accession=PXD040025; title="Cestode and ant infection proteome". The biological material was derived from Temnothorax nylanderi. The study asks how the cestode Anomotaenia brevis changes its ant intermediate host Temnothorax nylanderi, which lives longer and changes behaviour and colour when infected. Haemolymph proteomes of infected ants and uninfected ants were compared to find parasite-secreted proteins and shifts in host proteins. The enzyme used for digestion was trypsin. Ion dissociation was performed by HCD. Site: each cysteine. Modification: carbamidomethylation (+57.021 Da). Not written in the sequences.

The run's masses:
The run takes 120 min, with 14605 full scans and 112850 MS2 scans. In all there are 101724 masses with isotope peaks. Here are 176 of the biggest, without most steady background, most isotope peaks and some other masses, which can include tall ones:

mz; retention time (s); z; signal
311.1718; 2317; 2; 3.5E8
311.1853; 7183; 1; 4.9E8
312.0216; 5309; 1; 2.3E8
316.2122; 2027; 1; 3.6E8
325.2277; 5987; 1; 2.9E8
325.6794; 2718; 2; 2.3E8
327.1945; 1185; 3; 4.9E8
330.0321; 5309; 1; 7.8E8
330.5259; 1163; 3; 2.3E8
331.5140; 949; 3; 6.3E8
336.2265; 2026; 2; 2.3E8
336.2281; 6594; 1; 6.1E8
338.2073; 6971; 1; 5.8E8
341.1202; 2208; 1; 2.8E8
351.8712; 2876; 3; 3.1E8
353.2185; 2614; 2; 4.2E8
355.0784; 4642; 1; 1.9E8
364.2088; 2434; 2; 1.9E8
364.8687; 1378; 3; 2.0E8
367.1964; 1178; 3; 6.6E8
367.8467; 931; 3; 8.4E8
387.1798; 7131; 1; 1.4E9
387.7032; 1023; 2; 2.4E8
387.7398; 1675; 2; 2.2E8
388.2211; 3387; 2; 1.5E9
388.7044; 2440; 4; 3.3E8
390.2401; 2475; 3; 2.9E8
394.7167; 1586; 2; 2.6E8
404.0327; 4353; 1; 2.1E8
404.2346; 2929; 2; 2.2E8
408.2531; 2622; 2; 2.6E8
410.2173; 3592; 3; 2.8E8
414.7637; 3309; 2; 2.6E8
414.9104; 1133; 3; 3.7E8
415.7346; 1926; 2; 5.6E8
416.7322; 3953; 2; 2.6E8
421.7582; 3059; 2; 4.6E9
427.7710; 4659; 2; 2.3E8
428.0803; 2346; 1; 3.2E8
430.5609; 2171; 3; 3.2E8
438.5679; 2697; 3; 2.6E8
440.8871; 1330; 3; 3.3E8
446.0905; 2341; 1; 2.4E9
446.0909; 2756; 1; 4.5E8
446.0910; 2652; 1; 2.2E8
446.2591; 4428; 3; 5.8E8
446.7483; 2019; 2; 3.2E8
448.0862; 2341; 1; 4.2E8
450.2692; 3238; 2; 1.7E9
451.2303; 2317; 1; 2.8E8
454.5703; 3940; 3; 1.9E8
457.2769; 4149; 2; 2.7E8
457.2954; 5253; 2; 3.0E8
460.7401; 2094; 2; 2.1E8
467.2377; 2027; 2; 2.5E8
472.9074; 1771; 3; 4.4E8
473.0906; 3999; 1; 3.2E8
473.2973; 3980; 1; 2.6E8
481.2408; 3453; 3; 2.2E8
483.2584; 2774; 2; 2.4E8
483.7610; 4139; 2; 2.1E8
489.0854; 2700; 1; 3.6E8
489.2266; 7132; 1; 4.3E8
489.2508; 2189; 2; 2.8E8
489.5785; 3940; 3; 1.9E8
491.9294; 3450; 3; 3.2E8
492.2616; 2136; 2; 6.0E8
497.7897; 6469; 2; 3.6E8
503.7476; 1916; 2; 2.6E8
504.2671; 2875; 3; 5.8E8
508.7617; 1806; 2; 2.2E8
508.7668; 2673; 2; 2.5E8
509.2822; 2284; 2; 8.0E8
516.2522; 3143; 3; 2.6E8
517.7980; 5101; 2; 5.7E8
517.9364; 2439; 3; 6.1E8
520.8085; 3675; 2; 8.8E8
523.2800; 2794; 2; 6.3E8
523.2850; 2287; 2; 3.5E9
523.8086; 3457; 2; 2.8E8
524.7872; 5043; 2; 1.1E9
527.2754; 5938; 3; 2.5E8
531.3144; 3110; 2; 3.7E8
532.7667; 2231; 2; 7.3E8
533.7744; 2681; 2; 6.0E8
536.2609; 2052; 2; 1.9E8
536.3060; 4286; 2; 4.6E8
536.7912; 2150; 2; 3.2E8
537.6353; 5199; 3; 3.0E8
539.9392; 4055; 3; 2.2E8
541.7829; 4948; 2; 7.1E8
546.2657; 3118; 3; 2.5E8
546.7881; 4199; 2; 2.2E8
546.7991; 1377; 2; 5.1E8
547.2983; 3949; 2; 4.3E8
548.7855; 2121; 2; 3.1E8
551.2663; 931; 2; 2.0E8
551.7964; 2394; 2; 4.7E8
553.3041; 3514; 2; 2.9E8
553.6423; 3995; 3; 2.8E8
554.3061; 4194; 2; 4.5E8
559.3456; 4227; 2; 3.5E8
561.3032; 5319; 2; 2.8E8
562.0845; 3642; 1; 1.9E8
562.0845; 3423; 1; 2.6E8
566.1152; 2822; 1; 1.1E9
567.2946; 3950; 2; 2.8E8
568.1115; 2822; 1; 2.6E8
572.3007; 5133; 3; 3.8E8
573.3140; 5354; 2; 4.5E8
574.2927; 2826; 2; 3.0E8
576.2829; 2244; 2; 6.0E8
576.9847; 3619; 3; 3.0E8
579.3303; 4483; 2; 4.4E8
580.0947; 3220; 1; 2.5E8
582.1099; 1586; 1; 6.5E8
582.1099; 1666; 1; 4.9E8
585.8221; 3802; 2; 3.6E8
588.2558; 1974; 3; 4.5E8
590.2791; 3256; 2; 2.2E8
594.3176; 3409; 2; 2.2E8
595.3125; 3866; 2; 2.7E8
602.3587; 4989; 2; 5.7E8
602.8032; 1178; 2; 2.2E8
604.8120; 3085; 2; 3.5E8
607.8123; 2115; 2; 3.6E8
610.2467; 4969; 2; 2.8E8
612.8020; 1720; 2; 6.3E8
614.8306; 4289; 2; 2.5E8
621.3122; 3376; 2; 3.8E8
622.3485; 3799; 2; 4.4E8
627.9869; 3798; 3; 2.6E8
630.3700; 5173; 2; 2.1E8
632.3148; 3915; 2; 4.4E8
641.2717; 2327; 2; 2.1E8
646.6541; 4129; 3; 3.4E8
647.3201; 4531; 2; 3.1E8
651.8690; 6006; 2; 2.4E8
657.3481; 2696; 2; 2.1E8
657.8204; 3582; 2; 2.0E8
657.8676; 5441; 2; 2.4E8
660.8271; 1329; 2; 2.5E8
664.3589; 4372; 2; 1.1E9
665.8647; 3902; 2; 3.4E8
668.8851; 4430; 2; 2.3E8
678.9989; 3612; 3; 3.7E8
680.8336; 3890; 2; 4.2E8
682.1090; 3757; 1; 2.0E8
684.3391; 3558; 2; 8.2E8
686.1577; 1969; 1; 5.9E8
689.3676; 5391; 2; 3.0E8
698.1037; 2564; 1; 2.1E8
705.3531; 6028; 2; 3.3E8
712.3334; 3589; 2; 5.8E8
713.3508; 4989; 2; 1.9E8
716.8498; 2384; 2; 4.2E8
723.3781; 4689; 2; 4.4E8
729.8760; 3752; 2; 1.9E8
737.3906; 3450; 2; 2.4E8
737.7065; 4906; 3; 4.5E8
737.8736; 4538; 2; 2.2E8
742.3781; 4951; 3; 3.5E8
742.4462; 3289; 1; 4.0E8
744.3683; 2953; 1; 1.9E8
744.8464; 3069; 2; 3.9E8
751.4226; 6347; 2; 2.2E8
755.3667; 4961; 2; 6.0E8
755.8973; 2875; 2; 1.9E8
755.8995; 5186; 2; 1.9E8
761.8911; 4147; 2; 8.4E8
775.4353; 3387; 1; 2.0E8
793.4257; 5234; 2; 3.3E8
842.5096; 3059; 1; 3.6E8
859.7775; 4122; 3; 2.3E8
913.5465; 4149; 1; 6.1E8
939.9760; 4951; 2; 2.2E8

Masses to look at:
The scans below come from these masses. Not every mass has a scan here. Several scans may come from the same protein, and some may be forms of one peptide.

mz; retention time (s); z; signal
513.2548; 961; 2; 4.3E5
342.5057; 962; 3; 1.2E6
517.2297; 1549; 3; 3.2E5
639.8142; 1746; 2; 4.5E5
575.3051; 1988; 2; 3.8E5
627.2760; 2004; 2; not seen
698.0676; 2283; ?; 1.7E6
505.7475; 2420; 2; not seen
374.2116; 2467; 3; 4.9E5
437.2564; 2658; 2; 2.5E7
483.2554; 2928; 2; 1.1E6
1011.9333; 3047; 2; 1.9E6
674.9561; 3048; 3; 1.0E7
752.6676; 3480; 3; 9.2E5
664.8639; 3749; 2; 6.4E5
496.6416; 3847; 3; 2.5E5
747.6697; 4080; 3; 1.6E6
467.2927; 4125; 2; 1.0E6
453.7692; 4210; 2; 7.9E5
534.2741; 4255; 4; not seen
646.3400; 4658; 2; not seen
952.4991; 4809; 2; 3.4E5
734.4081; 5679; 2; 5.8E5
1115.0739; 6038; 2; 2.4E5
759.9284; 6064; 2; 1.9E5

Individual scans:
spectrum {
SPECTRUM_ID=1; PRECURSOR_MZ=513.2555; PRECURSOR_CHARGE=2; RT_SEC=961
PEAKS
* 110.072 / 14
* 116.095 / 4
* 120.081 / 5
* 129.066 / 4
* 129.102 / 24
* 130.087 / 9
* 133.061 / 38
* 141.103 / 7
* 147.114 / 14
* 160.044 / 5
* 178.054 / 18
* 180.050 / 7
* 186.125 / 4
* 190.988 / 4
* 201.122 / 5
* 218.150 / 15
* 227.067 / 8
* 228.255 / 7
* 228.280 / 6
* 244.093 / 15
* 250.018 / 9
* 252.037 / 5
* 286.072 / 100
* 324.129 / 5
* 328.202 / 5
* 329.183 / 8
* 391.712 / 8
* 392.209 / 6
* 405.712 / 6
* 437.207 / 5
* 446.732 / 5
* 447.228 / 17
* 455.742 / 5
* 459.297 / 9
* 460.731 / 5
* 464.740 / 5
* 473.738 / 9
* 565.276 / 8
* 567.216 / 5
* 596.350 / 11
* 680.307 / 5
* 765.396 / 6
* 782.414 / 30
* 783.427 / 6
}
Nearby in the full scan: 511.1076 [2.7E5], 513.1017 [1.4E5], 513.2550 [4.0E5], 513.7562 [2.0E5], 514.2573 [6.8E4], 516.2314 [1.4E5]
Peak identities: 147.11 is y1, 218.15 is y2, 459.30 is y4, 596.35 is y5, 782.41 is y7, 391.71 is y7^2, 455.74 is y8^2, 244.09 is b2, 567.22 is b5, 680.31 is b6, 129.10 is y1-H2O, 130.09 is y1-NH3, 201.12 is y2-NH3, 328.20 is y3-H2O, 329.18 is y3-NH3, 765.40 is y7-NH3, 446.73 is y8-H2O^2, 447.23 is y8-NH3^2, 227.07 is b2-NH3, 324.13 is internal-GEH, 110.07 is Imm-H
Shortlist: {"DQGEHLQAK": 0.99}
Protein: LIM zinc-binding domain-containing protein (DBV15_02622, A0A4S2K948, Temnothorax longispinosus)

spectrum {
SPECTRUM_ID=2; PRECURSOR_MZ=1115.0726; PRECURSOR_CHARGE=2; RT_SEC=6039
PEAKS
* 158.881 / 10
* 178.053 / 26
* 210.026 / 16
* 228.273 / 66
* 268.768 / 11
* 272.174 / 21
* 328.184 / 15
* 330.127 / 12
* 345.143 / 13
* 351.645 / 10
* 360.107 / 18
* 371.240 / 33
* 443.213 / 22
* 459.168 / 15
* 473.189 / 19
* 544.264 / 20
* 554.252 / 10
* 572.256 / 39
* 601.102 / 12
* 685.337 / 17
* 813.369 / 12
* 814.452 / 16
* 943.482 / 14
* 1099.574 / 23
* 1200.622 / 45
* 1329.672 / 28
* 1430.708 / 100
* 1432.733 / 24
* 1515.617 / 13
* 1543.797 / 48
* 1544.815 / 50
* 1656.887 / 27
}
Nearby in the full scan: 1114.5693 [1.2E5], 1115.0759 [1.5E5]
Peak identities: 272.17 is y2, 371.24 is y3, 814.45 is y7, 943.48 is y8, 1099.57 is y10, 1200.62 is y11, 1329.67 is y12, 1430.71 is y13, 1543.80 is y14, 1656.89 is y15, 473.19 is b4, 572.26 is b5, 685.34 is b6, 554.25 is b5-H2O, 544.26 is a5, 328.18 is internal-DVL, 330.13 is internal-DDV, 360.11 is internal-EDD, 443.21 is internal-DDVL
Shortlist: {"IEDDVLITETGVENLTDVPR selected as M+1": 0.99}
Protein: Xaa-Pro dipeptidase (LOC112466210, A0A6J1R5M8, Temnothorax curvispinosus)

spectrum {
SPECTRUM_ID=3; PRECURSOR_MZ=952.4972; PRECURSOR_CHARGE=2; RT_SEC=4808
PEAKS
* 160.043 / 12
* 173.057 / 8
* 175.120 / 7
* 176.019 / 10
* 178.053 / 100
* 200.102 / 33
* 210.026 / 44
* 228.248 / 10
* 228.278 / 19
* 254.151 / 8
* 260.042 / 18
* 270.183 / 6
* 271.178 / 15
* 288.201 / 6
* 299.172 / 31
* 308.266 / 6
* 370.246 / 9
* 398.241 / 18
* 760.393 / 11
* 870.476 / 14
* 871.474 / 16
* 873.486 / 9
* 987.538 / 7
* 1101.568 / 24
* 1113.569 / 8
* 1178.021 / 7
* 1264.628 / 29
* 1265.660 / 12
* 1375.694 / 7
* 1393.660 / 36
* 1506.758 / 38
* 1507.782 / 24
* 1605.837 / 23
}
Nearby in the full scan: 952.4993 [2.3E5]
Peak identities: 175.12 is y1, 288.20 is y2, 760.39 is y6, 873.49 is y7, 987.54 is y8, 1101.57 is y9, 1264.63 is y10, 1393.66 is y11, 1506.76 is y12, 1605.84 is y13, 200.10 is b3, 299.17 is b4, 398.24 is b5, 271.18 is y2-NH3, 370.25 is a5, 270.18 is internal-AVV
Shortlist: {"GAAVVIEYNNLNEQTLR": 0.99}
Protein: UDP-glucuronosyltransferase 2B30-like (LOC112466984, A0A6J1REB0, Temnothorax curvispinosus)

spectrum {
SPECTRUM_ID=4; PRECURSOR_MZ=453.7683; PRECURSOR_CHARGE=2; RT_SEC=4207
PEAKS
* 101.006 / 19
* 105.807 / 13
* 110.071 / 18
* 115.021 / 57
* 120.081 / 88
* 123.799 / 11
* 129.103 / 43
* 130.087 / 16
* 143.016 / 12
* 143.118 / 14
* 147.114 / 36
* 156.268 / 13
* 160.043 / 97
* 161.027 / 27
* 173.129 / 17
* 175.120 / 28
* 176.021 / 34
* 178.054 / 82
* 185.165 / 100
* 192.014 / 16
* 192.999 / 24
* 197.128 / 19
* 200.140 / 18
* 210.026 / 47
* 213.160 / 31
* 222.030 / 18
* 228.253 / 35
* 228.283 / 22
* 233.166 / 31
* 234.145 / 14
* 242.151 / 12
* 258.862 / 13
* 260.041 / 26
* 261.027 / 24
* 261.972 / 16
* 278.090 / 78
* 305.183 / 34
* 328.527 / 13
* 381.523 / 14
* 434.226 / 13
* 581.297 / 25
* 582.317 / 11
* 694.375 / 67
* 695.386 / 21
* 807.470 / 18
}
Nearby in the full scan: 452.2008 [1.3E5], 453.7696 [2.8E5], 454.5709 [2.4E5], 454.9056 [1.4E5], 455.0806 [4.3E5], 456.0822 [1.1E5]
Peak identities: 147.11 is y1, 234.15 is y2, 305.18 is y3, 434.23 is y4, 581.30 is y5, 694.38 is y6, 807.47 is y7, 213.16 is b2, 129.10 is y1-H2O, 130.09 is y1-NH3, 185.17 is a2, 120.08 is Imm-F
Shortlist: {"VLLFEASK": 0.99}
Protein: Protein BCCIP homolog (LOC112451688, A0A6J1PCR3, Temnothorax curvispinosus)

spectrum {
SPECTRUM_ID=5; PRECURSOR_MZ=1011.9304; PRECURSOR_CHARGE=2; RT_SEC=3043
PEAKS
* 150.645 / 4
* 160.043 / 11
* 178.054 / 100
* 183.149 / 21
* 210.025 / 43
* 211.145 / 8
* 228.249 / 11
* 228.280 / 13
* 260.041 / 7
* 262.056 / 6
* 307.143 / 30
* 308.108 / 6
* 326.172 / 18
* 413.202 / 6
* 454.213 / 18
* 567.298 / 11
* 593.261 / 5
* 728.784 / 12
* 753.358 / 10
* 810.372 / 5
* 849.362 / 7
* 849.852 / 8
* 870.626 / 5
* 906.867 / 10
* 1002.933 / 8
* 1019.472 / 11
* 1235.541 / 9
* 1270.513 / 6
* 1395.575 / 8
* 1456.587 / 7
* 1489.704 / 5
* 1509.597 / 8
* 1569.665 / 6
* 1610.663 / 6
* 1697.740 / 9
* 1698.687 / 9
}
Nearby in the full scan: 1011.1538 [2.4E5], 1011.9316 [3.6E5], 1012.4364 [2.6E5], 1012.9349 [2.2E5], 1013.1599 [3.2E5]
Peak identities: 307.14 is y2, 454.21 is y3, 567.30 is y4, 753.36 is y6, 1019.47 is y8, 1235.54 is y10, 1395.58 is y11, 1509.60 is y12, 1610.66 is y13, 849.36 is y14^2, 906.87 is y15^2, 211.15 is b2, 326.17 is b3, 413.20 is b4, 1270.51 is b11, 1456.59 is b13, 728.78 is b13^2, 1569.67 is b14, 1698.69 is b15-H2O, 849.85 is b15-H2O^2, 183.15 is a2, 1002.93 is precursor-H2O^2, 308.11 is internal-FC
Shortlist: {"PLDSTNCSEHEGELFCK": 0.99}
Protein: LIM zinc-binding domain-containing protein (DBV15_02622, A0A4S2K948, Temnothorax longispinosus)

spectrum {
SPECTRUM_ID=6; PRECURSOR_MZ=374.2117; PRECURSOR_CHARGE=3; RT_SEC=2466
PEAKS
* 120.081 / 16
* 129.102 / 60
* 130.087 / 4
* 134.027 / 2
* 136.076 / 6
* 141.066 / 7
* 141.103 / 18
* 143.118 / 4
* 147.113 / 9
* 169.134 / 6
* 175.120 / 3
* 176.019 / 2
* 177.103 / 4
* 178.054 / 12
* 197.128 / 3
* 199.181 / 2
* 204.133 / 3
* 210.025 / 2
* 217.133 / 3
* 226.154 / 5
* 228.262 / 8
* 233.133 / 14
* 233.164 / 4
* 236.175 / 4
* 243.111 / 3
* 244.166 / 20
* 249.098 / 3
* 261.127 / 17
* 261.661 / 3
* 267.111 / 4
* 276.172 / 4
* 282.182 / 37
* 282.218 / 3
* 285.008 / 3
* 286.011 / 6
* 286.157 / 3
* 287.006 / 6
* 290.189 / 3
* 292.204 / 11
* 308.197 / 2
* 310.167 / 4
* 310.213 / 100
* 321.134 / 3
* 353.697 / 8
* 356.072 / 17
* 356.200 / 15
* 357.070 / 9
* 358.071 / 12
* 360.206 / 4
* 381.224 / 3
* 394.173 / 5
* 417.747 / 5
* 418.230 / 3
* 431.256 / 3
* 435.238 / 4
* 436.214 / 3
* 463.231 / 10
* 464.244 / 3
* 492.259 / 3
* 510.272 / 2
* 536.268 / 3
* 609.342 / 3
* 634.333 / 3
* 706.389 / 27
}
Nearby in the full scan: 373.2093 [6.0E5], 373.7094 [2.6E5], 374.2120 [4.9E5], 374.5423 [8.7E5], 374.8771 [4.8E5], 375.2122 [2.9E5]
Peak identities: 147.11 is y1, 244.17 is y2, 381.22 is y3, 510.27 is y4, 609.34 is y5, 706.39 is y6, 353.70 is y6^2, 417.75 is y7^2, 129.10 is y1-H2O, 130.09 is y1-NH3, 226.15 is y2-H2O, 492.26 is y4-H2O, 120.08 is Imm-F
Shortlist: {"(+42.01)-PFKPVEHPK": 0.99}
Protein: LIM zinc-binding domain-containing protein (DBV15_02622, A0A4S2K948, Temnothorax longispinosus)

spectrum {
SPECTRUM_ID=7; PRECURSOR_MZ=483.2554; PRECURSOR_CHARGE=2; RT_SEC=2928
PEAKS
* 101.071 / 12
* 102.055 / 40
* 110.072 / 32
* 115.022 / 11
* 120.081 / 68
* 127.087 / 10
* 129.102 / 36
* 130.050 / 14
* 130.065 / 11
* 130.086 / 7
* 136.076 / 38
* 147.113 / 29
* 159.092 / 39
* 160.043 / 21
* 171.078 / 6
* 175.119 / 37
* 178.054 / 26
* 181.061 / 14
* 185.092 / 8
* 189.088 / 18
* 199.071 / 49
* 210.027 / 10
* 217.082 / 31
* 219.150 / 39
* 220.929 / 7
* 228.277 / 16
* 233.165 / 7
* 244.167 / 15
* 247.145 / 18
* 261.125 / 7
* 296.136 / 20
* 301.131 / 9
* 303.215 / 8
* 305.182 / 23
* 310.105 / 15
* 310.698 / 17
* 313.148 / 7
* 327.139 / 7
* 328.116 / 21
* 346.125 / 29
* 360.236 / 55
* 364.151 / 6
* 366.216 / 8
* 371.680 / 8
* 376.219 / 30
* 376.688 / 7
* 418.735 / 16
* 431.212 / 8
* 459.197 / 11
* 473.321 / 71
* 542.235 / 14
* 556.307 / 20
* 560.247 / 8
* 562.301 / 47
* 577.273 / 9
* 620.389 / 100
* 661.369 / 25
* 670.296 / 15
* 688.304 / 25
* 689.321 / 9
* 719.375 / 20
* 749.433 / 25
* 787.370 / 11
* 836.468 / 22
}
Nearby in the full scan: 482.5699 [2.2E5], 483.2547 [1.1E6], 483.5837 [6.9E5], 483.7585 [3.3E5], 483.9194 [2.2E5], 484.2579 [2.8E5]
Peak identities: 175.12 is y1, 303.22 is y2, 360.24 is y3, 473.32 is y4, 620.39 is y5, 310.70 is y5^2, 749.43 is y6, 836.47 is y7, 418.74 is y7^2, 130.05 is b1, 217.08 is b2, 346.13 is b3, 366.22 is y6-H2O^2, 199.07 is b2-H2O, 328.12 is b3-H2O, 102.06 is a1, 189.09 is a2, 364.15 is internal-SEF, 120.08 is Imm-F
Shortlist: {"(+42.01)-SSEFLGKR": 0.99}
Protein: Fatty acid-binding protein, muscle (LOC112452146, A0A6J1PF15, Temnothorax curvispinosus)

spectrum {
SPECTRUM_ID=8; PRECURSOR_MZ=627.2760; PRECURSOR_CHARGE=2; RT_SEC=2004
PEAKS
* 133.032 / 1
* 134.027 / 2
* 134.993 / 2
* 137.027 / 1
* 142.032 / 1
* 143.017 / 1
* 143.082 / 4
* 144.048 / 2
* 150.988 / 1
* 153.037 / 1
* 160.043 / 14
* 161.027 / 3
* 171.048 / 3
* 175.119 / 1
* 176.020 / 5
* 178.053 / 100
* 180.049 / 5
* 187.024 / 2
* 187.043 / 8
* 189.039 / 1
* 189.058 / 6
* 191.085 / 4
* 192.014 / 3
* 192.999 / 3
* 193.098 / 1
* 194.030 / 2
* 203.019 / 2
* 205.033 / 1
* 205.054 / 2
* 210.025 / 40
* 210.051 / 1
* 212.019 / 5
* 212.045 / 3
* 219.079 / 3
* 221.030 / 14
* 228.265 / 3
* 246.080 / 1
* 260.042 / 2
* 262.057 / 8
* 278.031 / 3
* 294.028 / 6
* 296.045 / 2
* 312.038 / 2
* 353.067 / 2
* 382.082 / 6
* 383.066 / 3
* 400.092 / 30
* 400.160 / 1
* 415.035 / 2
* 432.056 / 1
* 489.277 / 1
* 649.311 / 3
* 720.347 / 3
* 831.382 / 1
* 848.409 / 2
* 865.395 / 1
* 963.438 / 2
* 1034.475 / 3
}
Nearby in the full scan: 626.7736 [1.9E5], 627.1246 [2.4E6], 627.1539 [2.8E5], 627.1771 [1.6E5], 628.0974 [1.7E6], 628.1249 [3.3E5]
Peak identities: 175.12 is y1, 489.28 is y5, 649.31 is y6, 720.35 is y7, 848.41 is y8, 963.44 is y9, 1034.48 is y10, 219.08 is b2, 831.38 is y8-NH3, 191.09 is a2
Shortlist: {"SMADQACGSGLR selected as M+1": 0.90}
Protein: UDP-glucuronosyltransferase 2B30-like (LOC112466984, A0A6J1REB0, Temnothorax curvispinosus)

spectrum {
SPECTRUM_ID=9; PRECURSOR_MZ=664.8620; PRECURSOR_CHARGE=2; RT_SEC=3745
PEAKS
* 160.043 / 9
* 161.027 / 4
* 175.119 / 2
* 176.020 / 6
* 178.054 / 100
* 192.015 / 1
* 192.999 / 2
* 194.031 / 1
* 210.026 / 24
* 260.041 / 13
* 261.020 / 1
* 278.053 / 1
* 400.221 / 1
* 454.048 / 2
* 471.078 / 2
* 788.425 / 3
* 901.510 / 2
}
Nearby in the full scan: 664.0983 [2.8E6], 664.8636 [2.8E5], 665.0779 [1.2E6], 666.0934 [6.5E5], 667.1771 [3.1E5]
Peak identities: 788.43 is y8, 901.51 is y9
Shortlist: {"AGEGLIGLQAGTNK": 0.60}
Protein: Calponin (LOC112453621, A0A6J1PLM3, Temnothorax curvispinosus), if the peptide is right

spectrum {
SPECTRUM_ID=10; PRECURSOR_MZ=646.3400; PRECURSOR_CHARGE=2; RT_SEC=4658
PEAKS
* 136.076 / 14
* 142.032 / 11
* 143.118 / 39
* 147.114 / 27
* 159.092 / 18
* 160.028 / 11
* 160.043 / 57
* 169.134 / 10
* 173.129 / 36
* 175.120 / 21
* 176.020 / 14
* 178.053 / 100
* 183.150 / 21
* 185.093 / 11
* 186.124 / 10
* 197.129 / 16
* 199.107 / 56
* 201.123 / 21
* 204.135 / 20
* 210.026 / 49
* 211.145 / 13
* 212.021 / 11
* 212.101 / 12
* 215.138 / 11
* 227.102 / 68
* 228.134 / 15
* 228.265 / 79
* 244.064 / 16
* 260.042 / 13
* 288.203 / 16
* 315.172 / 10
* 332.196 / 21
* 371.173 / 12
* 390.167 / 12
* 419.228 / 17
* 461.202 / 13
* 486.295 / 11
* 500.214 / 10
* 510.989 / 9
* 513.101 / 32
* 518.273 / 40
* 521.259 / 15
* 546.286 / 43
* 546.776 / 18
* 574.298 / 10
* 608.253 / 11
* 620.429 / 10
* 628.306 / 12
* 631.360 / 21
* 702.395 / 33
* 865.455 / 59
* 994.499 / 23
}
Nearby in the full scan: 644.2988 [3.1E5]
Peak identities: 147.11 is y1, 204.14 is y2, 332.20 is y3, 518.27 is y4, 631.36 is y5, 702.40 is y6, 865.46 is y7, 994.50 is y8, 546.29 is y9^2, 201.12 is b2, 186.12 is y2-H2O, 315.17 is y3-NH3, 173.13 is a2, 390.17 is internal-PEY, 461.20 is internal-PEYA, 136.08 is Imm-Y, 159.09 is Imm-W
Shortlist: {"LSPEYAIWQGK": 0.99}
Protein: Xaa-Pro dipeptidase (LOC112466210, A0A6J1R5M8, Temnothorax curvispinosus)

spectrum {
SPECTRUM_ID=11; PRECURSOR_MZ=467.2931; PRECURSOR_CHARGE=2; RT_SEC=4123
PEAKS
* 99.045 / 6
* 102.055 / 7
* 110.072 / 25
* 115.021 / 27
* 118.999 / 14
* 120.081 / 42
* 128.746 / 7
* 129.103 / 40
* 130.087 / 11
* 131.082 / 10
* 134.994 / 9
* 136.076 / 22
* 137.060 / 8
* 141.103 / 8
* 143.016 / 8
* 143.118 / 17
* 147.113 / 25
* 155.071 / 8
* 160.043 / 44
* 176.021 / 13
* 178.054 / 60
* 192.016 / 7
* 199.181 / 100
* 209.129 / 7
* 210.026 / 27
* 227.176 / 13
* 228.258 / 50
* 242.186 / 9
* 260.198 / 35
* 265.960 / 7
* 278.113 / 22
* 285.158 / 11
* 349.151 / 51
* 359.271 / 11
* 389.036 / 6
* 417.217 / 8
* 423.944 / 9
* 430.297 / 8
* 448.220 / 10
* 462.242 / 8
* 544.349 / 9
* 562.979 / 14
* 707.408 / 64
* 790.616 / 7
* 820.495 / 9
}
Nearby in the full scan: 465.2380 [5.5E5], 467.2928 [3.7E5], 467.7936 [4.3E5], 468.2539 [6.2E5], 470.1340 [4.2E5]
Peak identities: 147.11 is y1, 260.20 is y2, 359.27 is y3, 430.30 is y4, 544.35 is y5, 707.41 is y6, 820.50 is y7, 227.18 is b2, 129.10 is y1-H2O, 130.09 is y1-NH3, 242.19 is y2-H2O, 199.18 is a2, 285.16 is internal-NAV, 349.15 is internal-YNA, 448.22 is internal-YNAV, 136.08 is Imm-Y
Shortlist: {"LIYNAVLK": 0.99}
Protein: Xaa-Pro dipeptidase (LOC112466210, A0A6J1R5M8, Temnothorax curvispinosus)

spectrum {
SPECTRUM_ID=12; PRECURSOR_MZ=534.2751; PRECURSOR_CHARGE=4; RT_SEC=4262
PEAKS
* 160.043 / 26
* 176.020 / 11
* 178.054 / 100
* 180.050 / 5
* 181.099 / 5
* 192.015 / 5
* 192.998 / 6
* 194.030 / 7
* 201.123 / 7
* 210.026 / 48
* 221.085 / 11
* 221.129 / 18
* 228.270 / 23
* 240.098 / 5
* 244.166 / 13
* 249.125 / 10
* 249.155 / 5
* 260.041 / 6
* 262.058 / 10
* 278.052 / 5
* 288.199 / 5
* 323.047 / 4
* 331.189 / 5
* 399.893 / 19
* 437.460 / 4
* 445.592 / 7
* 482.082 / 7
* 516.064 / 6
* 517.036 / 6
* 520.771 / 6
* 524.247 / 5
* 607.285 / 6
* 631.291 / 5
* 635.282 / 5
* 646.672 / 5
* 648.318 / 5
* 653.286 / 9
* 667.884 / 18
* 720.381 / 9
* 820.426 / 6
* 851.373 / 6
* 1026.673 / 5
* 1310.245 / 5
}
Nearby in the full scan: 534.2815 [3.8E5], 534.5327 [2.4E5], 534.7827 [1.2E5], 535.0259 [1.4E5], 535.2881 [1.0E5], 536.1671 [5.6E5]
Peak identities: -
Shortlist: no peptide assigned

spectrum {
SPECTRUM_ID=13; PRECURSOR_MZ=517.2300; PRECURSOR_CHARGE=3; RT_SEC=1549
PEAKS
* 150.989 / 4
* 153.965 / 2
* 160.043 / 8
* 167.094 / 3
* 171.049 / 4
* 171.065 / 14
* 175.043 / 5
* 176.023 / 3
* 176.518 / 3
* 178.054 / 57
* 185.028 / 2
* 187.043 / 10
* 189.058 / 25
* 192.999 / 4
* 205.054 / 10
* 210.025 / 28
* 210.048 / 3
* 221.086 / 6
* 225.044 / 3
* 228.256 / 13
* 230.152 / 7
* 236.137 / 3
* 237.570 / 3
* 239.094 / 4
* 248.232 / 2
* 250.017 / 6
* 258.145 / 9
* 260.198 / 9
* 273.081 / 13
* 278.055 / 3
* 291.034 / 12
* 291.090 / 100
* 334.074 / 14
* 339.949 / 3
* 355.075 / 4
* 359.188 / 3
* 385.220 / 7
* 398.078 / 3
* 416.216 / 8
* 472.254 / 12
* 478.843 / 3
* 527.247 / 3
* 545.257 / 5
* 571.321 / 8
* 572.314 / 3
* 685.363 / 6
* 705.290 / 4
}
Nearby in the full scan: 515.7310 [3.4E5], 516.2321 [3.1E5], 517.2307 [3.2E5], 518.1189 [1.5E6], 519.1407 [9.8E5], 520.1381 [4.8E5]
Peak identities: 416.22 is y4, 545.26 is y5, 705.29 is y6, 385.22 is b3, 472.25 is b4, 571.32 is b5, 685.36 is b6, 527.25 is y5-H2O
Shortlist: {"RLDSVNCCEGPDK": 0.90}
Protein: LIM zinc-binding domain-containing protein (DBV15_02622, A0A4S2K948, Temnothorax longispinosus)

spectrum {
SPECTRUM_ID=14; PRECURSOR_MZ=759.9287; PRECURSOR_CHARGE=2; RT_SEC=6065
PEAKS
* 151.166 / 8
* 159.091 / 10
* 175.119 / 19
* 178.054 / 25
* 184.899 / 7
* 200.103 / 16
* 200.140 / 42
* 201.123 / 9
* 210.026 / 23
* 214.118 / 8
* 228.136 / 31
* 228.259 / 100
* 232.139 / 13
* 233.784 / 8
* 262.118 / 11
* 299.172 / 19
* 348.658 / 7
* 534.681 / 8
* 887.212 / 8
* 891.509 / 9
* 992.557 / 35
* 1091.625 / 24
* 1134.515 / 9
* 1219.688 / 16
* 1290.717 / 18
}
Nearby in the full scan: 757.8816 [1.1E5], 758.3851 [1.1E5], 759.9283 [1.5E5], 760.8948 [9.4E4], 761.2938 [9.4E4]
Peak identities: 175.12 is y1, 232.14 is y2, 891.51 is y8, 992.56 is y9, 1091.63 is y10, 1219.69 is y11, 1290.72 is y12, 228.14 is b2, 299.17 is b3, 200.14 is a2, 200.10 is internal-AQ, 201.12 is internal-VT
Shortlist: {"NIAQVTNTIFAIGR selected as M+1": 0.99}
Protein: Calponin (LOC112453621, A0A6J1PLM3, Temnothorax curvispinosus)

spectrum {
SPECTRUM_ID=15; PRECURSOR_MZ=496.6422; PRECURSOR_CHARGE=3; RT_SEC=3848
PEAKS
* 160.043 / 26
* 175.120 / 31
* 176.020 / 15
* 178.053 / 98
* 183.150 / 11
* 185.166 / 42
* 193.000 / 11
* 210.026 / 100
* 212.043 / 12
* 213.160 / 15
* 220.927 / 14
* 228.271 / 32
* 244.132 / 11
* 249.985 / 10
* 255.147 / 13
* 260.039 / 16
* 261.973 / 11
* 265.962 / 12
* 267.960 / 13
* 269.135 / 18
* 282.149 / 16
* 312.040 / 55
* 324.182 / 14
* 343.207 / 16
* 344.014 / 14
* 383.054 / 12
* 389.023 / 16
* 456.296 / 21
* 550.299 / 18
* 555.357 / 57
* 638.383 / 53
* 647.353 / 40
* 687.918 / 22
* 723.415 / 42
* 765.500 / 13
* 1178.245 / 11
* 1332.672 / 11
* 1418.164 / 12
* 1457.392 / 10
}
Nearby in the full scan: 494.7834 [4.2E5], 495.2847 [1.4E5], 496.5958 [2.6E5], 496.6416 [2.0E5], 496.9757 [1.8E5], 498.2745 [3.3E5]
Peak identities: 175.12 is y1, 343.21 is y3, 456.30 is y4, 555.36 is y5, 765.50 is y7, 638.38 is y11^2, 687.92 is y12^2, 213.16 is b2, 723.42 is b6, 255.15 is y2-NH3, 185.17 is a2
Shortlist: {"LVERPQPIVLAPR": 0.99}
Protein: Coatomer subunit beta (DBV15_05052, A0A4S2KQX4, Temnothorax longispinosus)

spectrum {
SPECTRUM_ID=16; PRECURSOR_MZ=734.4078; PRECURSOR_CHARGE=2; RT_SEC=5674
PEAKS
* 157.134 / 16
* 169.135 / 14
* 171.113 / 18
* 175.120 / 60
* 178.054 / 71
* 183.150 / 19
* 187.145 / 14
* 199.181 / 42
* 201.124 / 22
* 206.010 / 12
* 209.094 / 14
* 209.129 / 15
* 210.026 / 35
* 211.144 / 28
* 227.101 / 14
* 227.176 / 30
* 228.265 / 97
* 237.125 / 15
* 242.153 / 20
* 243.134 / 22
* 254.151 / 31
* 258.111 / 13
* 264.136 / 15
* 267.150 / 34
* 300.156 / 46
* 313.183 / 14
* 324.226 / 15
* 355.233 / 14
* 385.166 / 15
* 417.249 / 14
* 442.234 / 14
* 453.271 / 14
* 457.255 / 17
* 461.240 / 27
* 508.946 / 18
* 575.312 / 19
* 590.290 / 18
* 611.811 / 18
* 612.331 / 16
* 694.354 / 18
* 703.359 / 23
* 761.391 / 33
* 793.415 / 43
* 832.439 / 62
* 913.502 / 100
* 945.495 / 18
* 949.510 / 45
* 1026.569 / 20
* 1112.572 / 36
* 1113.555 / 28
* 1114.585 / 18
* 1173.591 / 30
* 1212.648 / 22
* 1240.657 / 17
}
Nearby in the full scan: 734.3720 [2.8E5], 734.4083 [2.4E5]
Peak identities: 461.24 is y4, 590.29 is y5, 703.36 is y6, 913.50 is y8, 457.26 is y8^2, 1026.57 is y9, 1212.65 is y11, 313.18 is b4, 442.23 is b5
Shortlist: {"AALGELPLLEAENK": 0.99}
Protein: Coatomer subunit beta (DBV15_05052, A0A4S2KQX4, Temnothorax longispinosus)

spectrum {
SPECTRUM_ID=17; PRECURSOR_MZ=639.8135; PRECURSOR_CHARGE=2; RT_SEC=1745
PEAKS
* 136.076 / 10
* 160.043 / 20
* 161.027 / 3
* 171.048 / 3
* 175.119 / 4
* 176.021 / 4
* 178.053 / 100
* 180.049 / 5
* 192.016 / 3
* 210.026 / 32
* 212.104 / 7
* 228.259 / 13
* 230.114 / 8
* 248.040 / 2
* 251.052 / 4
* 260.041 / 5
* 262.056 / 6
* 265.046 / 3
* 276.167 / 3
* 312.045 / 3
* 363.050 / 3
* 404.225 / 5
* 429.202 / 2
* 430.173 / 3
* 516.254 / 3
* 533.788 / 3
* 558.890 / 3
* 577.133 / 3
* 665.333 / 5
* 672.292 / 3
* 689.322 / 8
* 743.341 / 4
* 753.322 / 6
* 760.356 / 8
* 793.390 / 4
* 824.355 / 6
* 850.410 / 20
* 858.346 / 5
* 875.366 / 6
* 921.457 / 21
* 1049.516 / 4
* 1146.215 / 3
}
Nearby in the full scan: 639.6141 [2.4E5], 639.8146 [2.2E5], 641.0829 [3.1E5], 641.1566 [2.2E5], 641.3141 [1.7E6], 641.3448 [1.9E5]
Peak identities: 175.12 is y1, 276.17 is y2, 404.23 is y4, 665.33 is y6, 793.39 is y7, 850.41 is y8, 921.46 is y9, 1049.52 is y10, 230.11 is b3, 429.20 is b5, 516.25 is y10-H2O^2, 212.10 is b3-H2O
Shortlist: {"GATQAGQNFGATR": 0.99}
Protein: Calponin (LOC112453621, A0A6J1PLM3, Temnothorax curvispinosus)

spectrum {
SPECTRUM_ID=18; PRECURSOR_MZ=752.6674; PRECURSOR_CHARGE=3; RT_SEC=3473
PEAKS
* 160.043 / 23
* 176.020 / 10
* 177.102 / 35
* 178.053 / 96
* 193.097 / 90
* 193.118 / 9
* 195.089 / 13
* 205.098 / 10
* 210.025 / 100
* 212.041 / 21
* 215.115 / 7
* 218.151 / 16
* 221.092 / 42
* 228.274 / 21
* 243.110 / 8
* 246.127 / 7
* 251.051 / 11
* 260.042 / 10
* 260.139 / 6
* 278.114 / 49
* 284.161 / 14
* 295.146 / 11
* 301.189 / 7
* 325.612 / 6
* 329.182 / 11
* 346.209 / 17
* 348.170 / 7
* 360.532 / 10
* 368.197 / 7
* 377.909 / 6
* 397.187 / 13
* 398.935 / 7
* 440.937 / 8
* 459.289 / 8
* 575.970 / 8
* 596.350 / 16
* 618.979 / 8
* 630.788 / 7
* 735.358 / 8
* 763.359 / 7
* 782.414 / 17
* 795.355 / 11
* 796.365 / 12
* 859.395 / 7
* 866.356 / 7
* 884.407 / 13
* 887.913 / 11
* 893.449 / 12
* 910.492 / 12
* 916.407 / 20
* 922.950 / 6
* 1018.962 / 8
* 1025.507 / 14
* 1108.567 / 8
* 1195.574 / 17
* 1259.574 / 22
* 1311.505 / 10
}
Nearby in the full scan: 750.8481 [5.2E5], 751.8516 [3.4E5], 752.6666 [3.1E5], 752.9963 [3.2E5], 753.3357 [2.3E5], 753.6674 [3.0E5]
Compared with scan 1, the neutral mass is about 1230.48 Da heavier. Recurring here: that scan's y2, y4, y5 and y7.
Peak identities: 218.15 is y2, 346.21 is y3, 459.29 is y4, 596.35 is y5, 782.41 is y7, 910.49 is y8, 1025.51 is y9, 1259.57 is y11, 795.36 is y14^2, 859.40 is y16^2, 887.91 is y17^2, 916.41 is y18^2, 221.09 is b2, 278.11 is b3, 329.18 is y3-NH3, 893.45 is y8-NH3, 1195.57 is y11-CH4SO, 763.36 is y14-CH4SO^2, 884.41 is y18-CH4SO^2, 193.10 is a2, 243.11 is internal-GGGA
Shortlist: {"GYGFGGGAGCLSM(+15.99)DQGEHLQAK": 0.99}
Protein: LIM zinc-binding domain-containing protein (DBV15_02622, A0A4S2K948, Temnothorax longispinosus)

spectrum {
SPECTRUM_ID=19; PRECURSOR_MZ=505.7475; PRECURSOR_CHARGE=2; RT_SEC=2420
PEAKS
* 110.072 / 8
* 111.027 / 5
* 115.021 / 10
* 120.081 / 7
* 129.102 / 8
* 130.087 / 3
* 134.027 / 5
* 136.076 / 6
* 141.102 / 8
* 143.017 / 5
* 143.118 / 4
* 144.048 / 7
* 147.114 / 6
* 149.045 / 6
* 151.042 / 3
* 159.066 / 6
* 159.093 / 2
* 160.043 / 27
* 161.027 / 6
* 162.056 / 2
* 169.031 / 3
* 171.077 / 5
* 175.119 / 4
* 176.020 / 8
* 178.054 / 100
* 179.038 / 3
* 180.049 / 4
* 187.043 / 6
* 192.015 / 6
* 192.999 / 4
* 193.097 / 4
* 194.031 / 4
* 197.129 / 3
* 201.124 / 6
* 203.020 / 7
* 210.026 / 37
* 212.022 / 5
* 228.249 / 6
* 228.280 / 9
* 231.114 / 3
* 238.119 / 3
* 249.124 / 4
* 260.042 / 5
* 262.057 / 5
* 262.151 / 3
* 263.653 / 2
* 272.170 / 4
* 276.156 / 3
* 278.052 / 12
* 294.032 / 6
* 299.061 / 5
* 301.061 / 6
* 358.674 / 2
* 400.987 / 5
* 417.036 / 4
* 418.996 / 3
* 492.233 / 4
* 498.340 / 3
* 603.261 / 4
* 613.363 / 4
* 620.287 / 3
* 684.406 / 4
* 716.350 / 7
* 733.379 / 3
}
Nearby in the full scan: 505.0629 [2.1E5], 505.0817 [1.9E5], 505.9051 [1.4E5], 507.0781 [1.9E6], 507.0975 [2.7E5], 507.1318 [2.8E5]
Peak identities: 147.11 is y1, 276.16 is y2, 492.23 is y4, 620.29 is y5, 733.38 is y6, 129.10 is y1-H2O, 130.09 is y1-NH3, 603.26 is y5-NH3, 716.35 is y6-NH3, 358.67 is y6-NH3^2, 249.12 is a2, 120.08 is Imm-F
Shortlist: {"EFLQTDEK selected as M+1": 0.80}
Protein: UDP-glucuronosyltransferase 2B30-like (LOC112466984, A0A6J1REB0, Temnothorax curvispinosus), if the peptide is right

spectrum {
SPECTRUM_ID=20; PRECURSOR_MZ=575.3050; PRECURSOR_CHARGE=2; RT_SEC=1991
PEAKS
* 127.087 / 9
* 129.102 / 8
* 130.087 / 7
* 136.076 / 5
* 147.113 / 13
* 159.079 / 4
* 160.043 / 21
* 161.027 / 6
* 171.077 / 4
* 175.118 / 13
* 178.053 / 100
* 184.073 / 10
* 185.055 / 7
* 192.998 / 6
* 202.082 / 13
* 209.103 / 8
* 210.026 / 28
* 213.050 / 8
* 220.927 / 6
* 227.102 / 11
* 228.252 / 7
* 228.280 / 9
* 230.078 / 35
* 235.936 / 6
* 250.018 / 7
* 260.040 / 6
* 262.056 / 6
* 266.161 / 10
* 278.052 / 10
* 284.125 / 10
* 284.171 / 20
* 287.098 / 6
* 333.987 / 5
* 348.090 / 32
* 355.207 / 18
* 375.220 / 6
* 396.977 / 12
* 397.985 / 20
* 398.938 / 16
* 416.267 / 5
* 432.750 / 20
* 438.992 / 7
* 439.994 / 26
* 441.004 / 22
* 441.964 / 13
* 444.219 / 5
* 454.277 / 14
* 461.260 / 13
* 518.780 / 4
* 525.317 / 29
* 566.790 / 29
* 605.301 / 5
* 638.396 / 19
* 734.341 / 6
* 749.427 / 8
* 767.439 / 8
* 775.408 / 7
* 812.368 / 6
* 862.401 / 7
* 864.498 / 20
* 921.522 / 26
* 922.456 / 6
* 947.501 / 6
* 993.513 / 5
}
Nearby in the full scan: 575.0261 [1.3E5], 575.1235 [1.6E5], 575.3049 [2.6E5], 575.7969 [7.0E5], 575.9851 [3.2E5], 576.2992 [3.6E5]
Peak identities: 175.12 is y1, 416.27 is y3, 775.41 is y6, 922.46 is y7, 993.51 is y8, 375.22 is b3, 605.30 is b5, 734.34 is b6, 862.40 is b7, 566.79 is precursor-NH3^2
Shortlist: {"RAFTEEQLR": 0.90}
Protein: Calponin (LOC112453621, A0A6J1PLM3, Temnothorax curvispinosus)

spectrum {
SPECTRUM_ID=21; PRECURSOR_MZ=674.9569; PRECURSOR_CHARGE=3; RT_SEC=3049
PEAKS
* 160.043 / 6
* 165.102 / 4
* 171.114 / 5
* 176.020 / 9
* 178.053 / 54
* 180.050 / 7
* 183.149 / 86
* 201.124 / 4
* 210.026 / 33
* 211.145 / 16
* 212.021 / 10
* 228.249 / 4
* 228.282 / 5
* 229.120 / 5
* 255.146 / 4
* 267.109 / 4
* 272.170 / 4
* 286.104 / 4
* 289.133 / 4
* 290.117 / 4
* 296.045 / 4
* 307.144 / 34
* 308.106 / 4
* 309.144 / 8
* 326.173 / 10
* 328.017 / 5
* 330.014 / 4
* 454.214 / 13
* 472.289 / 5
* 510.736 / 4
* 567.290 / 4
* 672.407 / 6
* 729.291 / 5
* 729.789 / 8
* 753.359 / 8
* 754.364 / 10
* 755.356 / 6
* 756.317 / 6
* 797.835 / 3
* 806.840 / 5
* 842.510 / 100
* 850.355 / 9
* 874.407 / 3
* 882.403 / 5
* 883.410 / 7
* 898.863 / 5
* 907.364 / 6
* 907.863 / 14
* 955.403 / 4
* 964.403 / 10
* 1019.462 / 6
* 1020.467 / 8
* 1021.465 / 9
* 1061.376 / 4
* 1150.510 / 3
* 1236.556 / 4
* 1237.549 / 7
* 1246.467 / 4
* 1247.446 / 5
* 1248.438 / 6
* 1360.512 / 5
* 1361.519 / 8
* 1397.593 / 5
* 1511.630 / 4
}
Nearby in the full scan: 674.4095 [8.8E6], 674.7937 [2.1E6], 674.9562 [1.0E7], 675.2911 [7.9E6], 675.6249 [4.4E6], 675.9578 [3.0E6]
The same neutral mass as scan 5, at another charge and at about the same time. Recurring here: that scan's b2, b3, y2, y3, y4, y6 and y8.
Peak identities: 307.14 is y2, 454.21 is y3, 567.29 is y4, 753.36 is y6, 882.40 is y7, 1019.46 is y8, 211.15 is b2, 326.17 is b3, 289.13 is y2-H2O, 290.12 is y2-NH3, 850.36 is b15-NH3^2, 183.15 is a2
Shortlist: {"PLDSTNCSEHEGELFCK": 0.99}
Protein: LIM zinc-binding domain-containing protein (DBV15_02622, A0A4S2K948, Temnothorax longispinosus)

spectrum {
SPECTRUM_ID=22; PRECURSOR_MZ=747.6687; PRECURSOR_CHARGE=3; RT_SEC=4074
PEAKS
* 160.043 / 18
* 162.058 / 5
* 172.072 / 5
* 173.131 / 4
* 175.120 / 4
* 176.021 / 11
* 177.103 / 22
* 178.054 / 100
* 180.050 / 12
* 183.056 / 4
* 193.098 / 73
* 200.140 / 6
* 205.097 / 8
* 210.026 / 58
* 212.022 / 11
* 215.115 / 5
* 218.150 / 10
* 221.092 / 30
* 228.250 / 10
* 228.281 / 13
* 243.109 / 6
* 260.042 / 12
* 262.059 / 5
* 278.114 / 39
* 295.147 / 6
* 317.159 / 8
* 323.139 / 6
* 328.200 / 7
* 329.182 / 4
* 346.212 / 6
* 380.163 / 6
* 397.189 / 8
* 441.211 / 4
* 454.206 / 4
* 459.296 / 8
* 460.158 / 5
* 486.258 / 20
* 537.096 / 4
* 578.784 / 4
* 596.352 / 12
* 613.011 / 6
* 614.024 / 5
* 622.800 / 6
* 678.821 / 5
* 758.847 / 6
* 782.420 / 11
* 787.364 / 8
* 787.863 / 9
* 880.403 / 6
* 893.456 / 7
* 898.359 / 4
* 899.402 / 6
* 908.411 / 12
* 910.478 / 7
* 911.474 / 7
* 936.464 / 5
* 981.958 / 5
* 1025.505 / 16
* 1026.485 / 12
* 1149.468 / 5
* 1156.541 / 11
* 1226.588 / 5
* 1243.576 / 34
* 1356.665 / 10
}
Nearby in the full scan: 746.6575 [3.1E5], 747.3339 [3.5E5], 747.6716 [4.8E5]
Peak identities: 218.15 is y2, 346.21 is y3, 459.30 is y4, 596.35 is y5, 782.42 is y7, 910.48 is y8, 1025.51 is y9, 1156.54 is y10, 578.78 is y10^2, 1243.58 is y11, 1356.67 is y12, 678.82 is y12^2, 758.85 is y13^2, 787.36 is y14^2, 908.41 is y18^2, 981.96 is y19^2, 221.09 is b2, 278.11 is b3, 200.14 is y2-H2O, 328.20 is y3-H2O, 329.18 is y3-NH3, 893.46 is y8-NH3, 899.40 is y18-H2O^2, 193.10 is a2, 172.07 is internal-GGG, 177.10 is internal-GF-CO, 205.10 is internal-GF, 243.11 is internal-GGGA, 787.86 is y14^2 M+1, 911.47 is y8 M+1
Shortlist: {"GYGFGGGAGCLSMDQGEHLQAK selected as M+1": 0.99}
Protein: LIM zinc-binding domain-containing protein (DBV15_02622, A0A4S2K948, Temnothorax longispinosus)

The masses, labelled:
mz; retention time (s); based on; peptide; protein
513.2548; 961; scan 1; DQGEHLQAK; LIM zinc-binding domain-containing protein (A0A4S2K948)
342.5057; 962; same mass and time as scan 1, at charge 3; DQGEHLQAK; LIM zinc-binding domain-containing protein (A0A4S2K948)
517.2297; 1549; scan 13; RLDSVNCCEGPDK; LIM zinc-binding domain-containing protein (A0A4S2K948)
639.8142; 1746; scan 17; GATQAGQNFGATR; Calponin (A0A6J1PLM3)
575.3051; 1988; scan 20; RAFTEEQLR; Calponin (A0A6J1PLM3)
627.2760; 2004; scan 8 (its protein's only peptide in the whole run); SMADQACGSGLR selected as M+1; UDP-glucuronosyltransferase 2B30-like (A0A6J1REB0) (rests on one peptide)
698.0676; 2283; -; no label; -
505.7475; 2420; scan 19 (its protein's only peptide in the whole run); EFLQTDEK selected as M+1 (uncertain); UDP-glucuronosyltransferase 2B30-like (A0A6J1REB0), if the peptide is right (rests on one peptide)
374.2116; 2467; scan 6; (+42.01)-PFKPVEHPK; LIM zinc-binding domain-containing protein (A0A4S2K948)
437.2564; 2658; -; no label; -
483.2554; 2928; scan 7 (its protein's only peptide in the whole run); (+42.01)-SSEFLGKR; Fatty acid-binding protein, muscle (A0A6J1PF15) (rests on one peptide)
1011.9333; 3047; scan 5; PLDSTNCSEHEGELFCK; LIM zinc-binding domain-containing protein (A0A4S2K948)
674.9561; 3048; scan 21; PLDSTNCSEHEGELFCK; LIM zinc-binding domain-containing protein (A0A4S2K948)
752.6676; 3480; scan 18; GYGFGGGAGCLSM(+15.99)DQGEHLQAK; LIM zinc-binding domain-containing protein (A0A4S2K948)
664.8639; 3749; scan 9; AGEGLIGLQAGTNK (uncertain); Calponin (A0A6J1PLM3), if the peptide is right
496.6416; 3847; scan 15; LVERPQPIVLAPR; Coatomer subunit beta (A0A4S2KQX4)
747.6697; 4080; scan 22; GYGFGGGAGCLSMDQGEHLQAK selected as M+1; LIM zinc-binding domain-containing protein (A0A4S2K948)
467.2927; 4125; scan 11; LIYNAVLK; Xaa-Pro dipeptidase (A0A6J1R5M8)
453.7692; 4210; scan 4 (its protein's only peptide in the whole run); VLLFEASK; Protein BCCIP homolog (A0A6J1PCR3) (rests on one peptide)
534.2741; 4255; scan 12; no label; -
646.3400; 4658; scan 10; LSPEYAIWQGK; Xaa-Pro dipeptidase (A0A6J1R5M8)
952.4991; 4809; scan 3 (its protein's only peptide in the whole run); GAAVVIEYNNLNEQTLR; UDP-glucuronosyltransferase 2B30-like (A0A6J1REB0) (rests on one peptide)
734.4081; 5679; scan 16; AALGELPLLEAENK; Coatomer subunit beta (A0A4S2KQX4)
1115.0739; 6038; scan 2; IEDDVLITETGVENLTDVPR selected as M+1; Xaa-Pro dipeptidase (A0A6J1R5M8)
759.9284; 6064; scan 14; NIAQVTNTIFAIGR selected as M+1; Calponin (A0A6J1PLM3)

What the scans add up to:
- Scans 1, 5, 6, 13, 18, 21 and 22: 5 peptides of LIM zinc-binding domain-containing protein (DBV15_02622, A0A4S2K948, Temnothorax longispinosus). These scans cover residues 4-12, 46-62, 73-94 and 154-166 of its 497 residues.
- Scans 2, 10 and 11: 3 peptides of Xaa-Pro dipeptidase (LOC112466210, A0A6J1R5M8, Temnothorax curvispinosus). These scans cover residues 134-144, 836-843 and 990-1009 of its 1040 residues.
- Scans 3 and 8: 2 peptides of UDP-glucuronosyltransferase 2B30-like (LOC112466984, A0A6J1REB0, Temnothorax curvispinosus). These scans cover residues 125-136 and 418-434 of its 546 residues. Scan 19 may belong here too.
- Scans 14, 17 and 20: 3 peptides of Calponin (LOC112453621, A0A6J1PLM3, Temnothorax curvispinosus). These scans cover residues 79-92, 115-123 and 138-150 of its 156 residues. Scan 9 may belong here too.
- Scans 15 and 16: 2 peptides of Coatomer subunit beta (DBV15_05052, A0A4S2KQX4, Temnothorax longispinosus). These scans cover residues 481-494 and 765-777 of its 955 residues.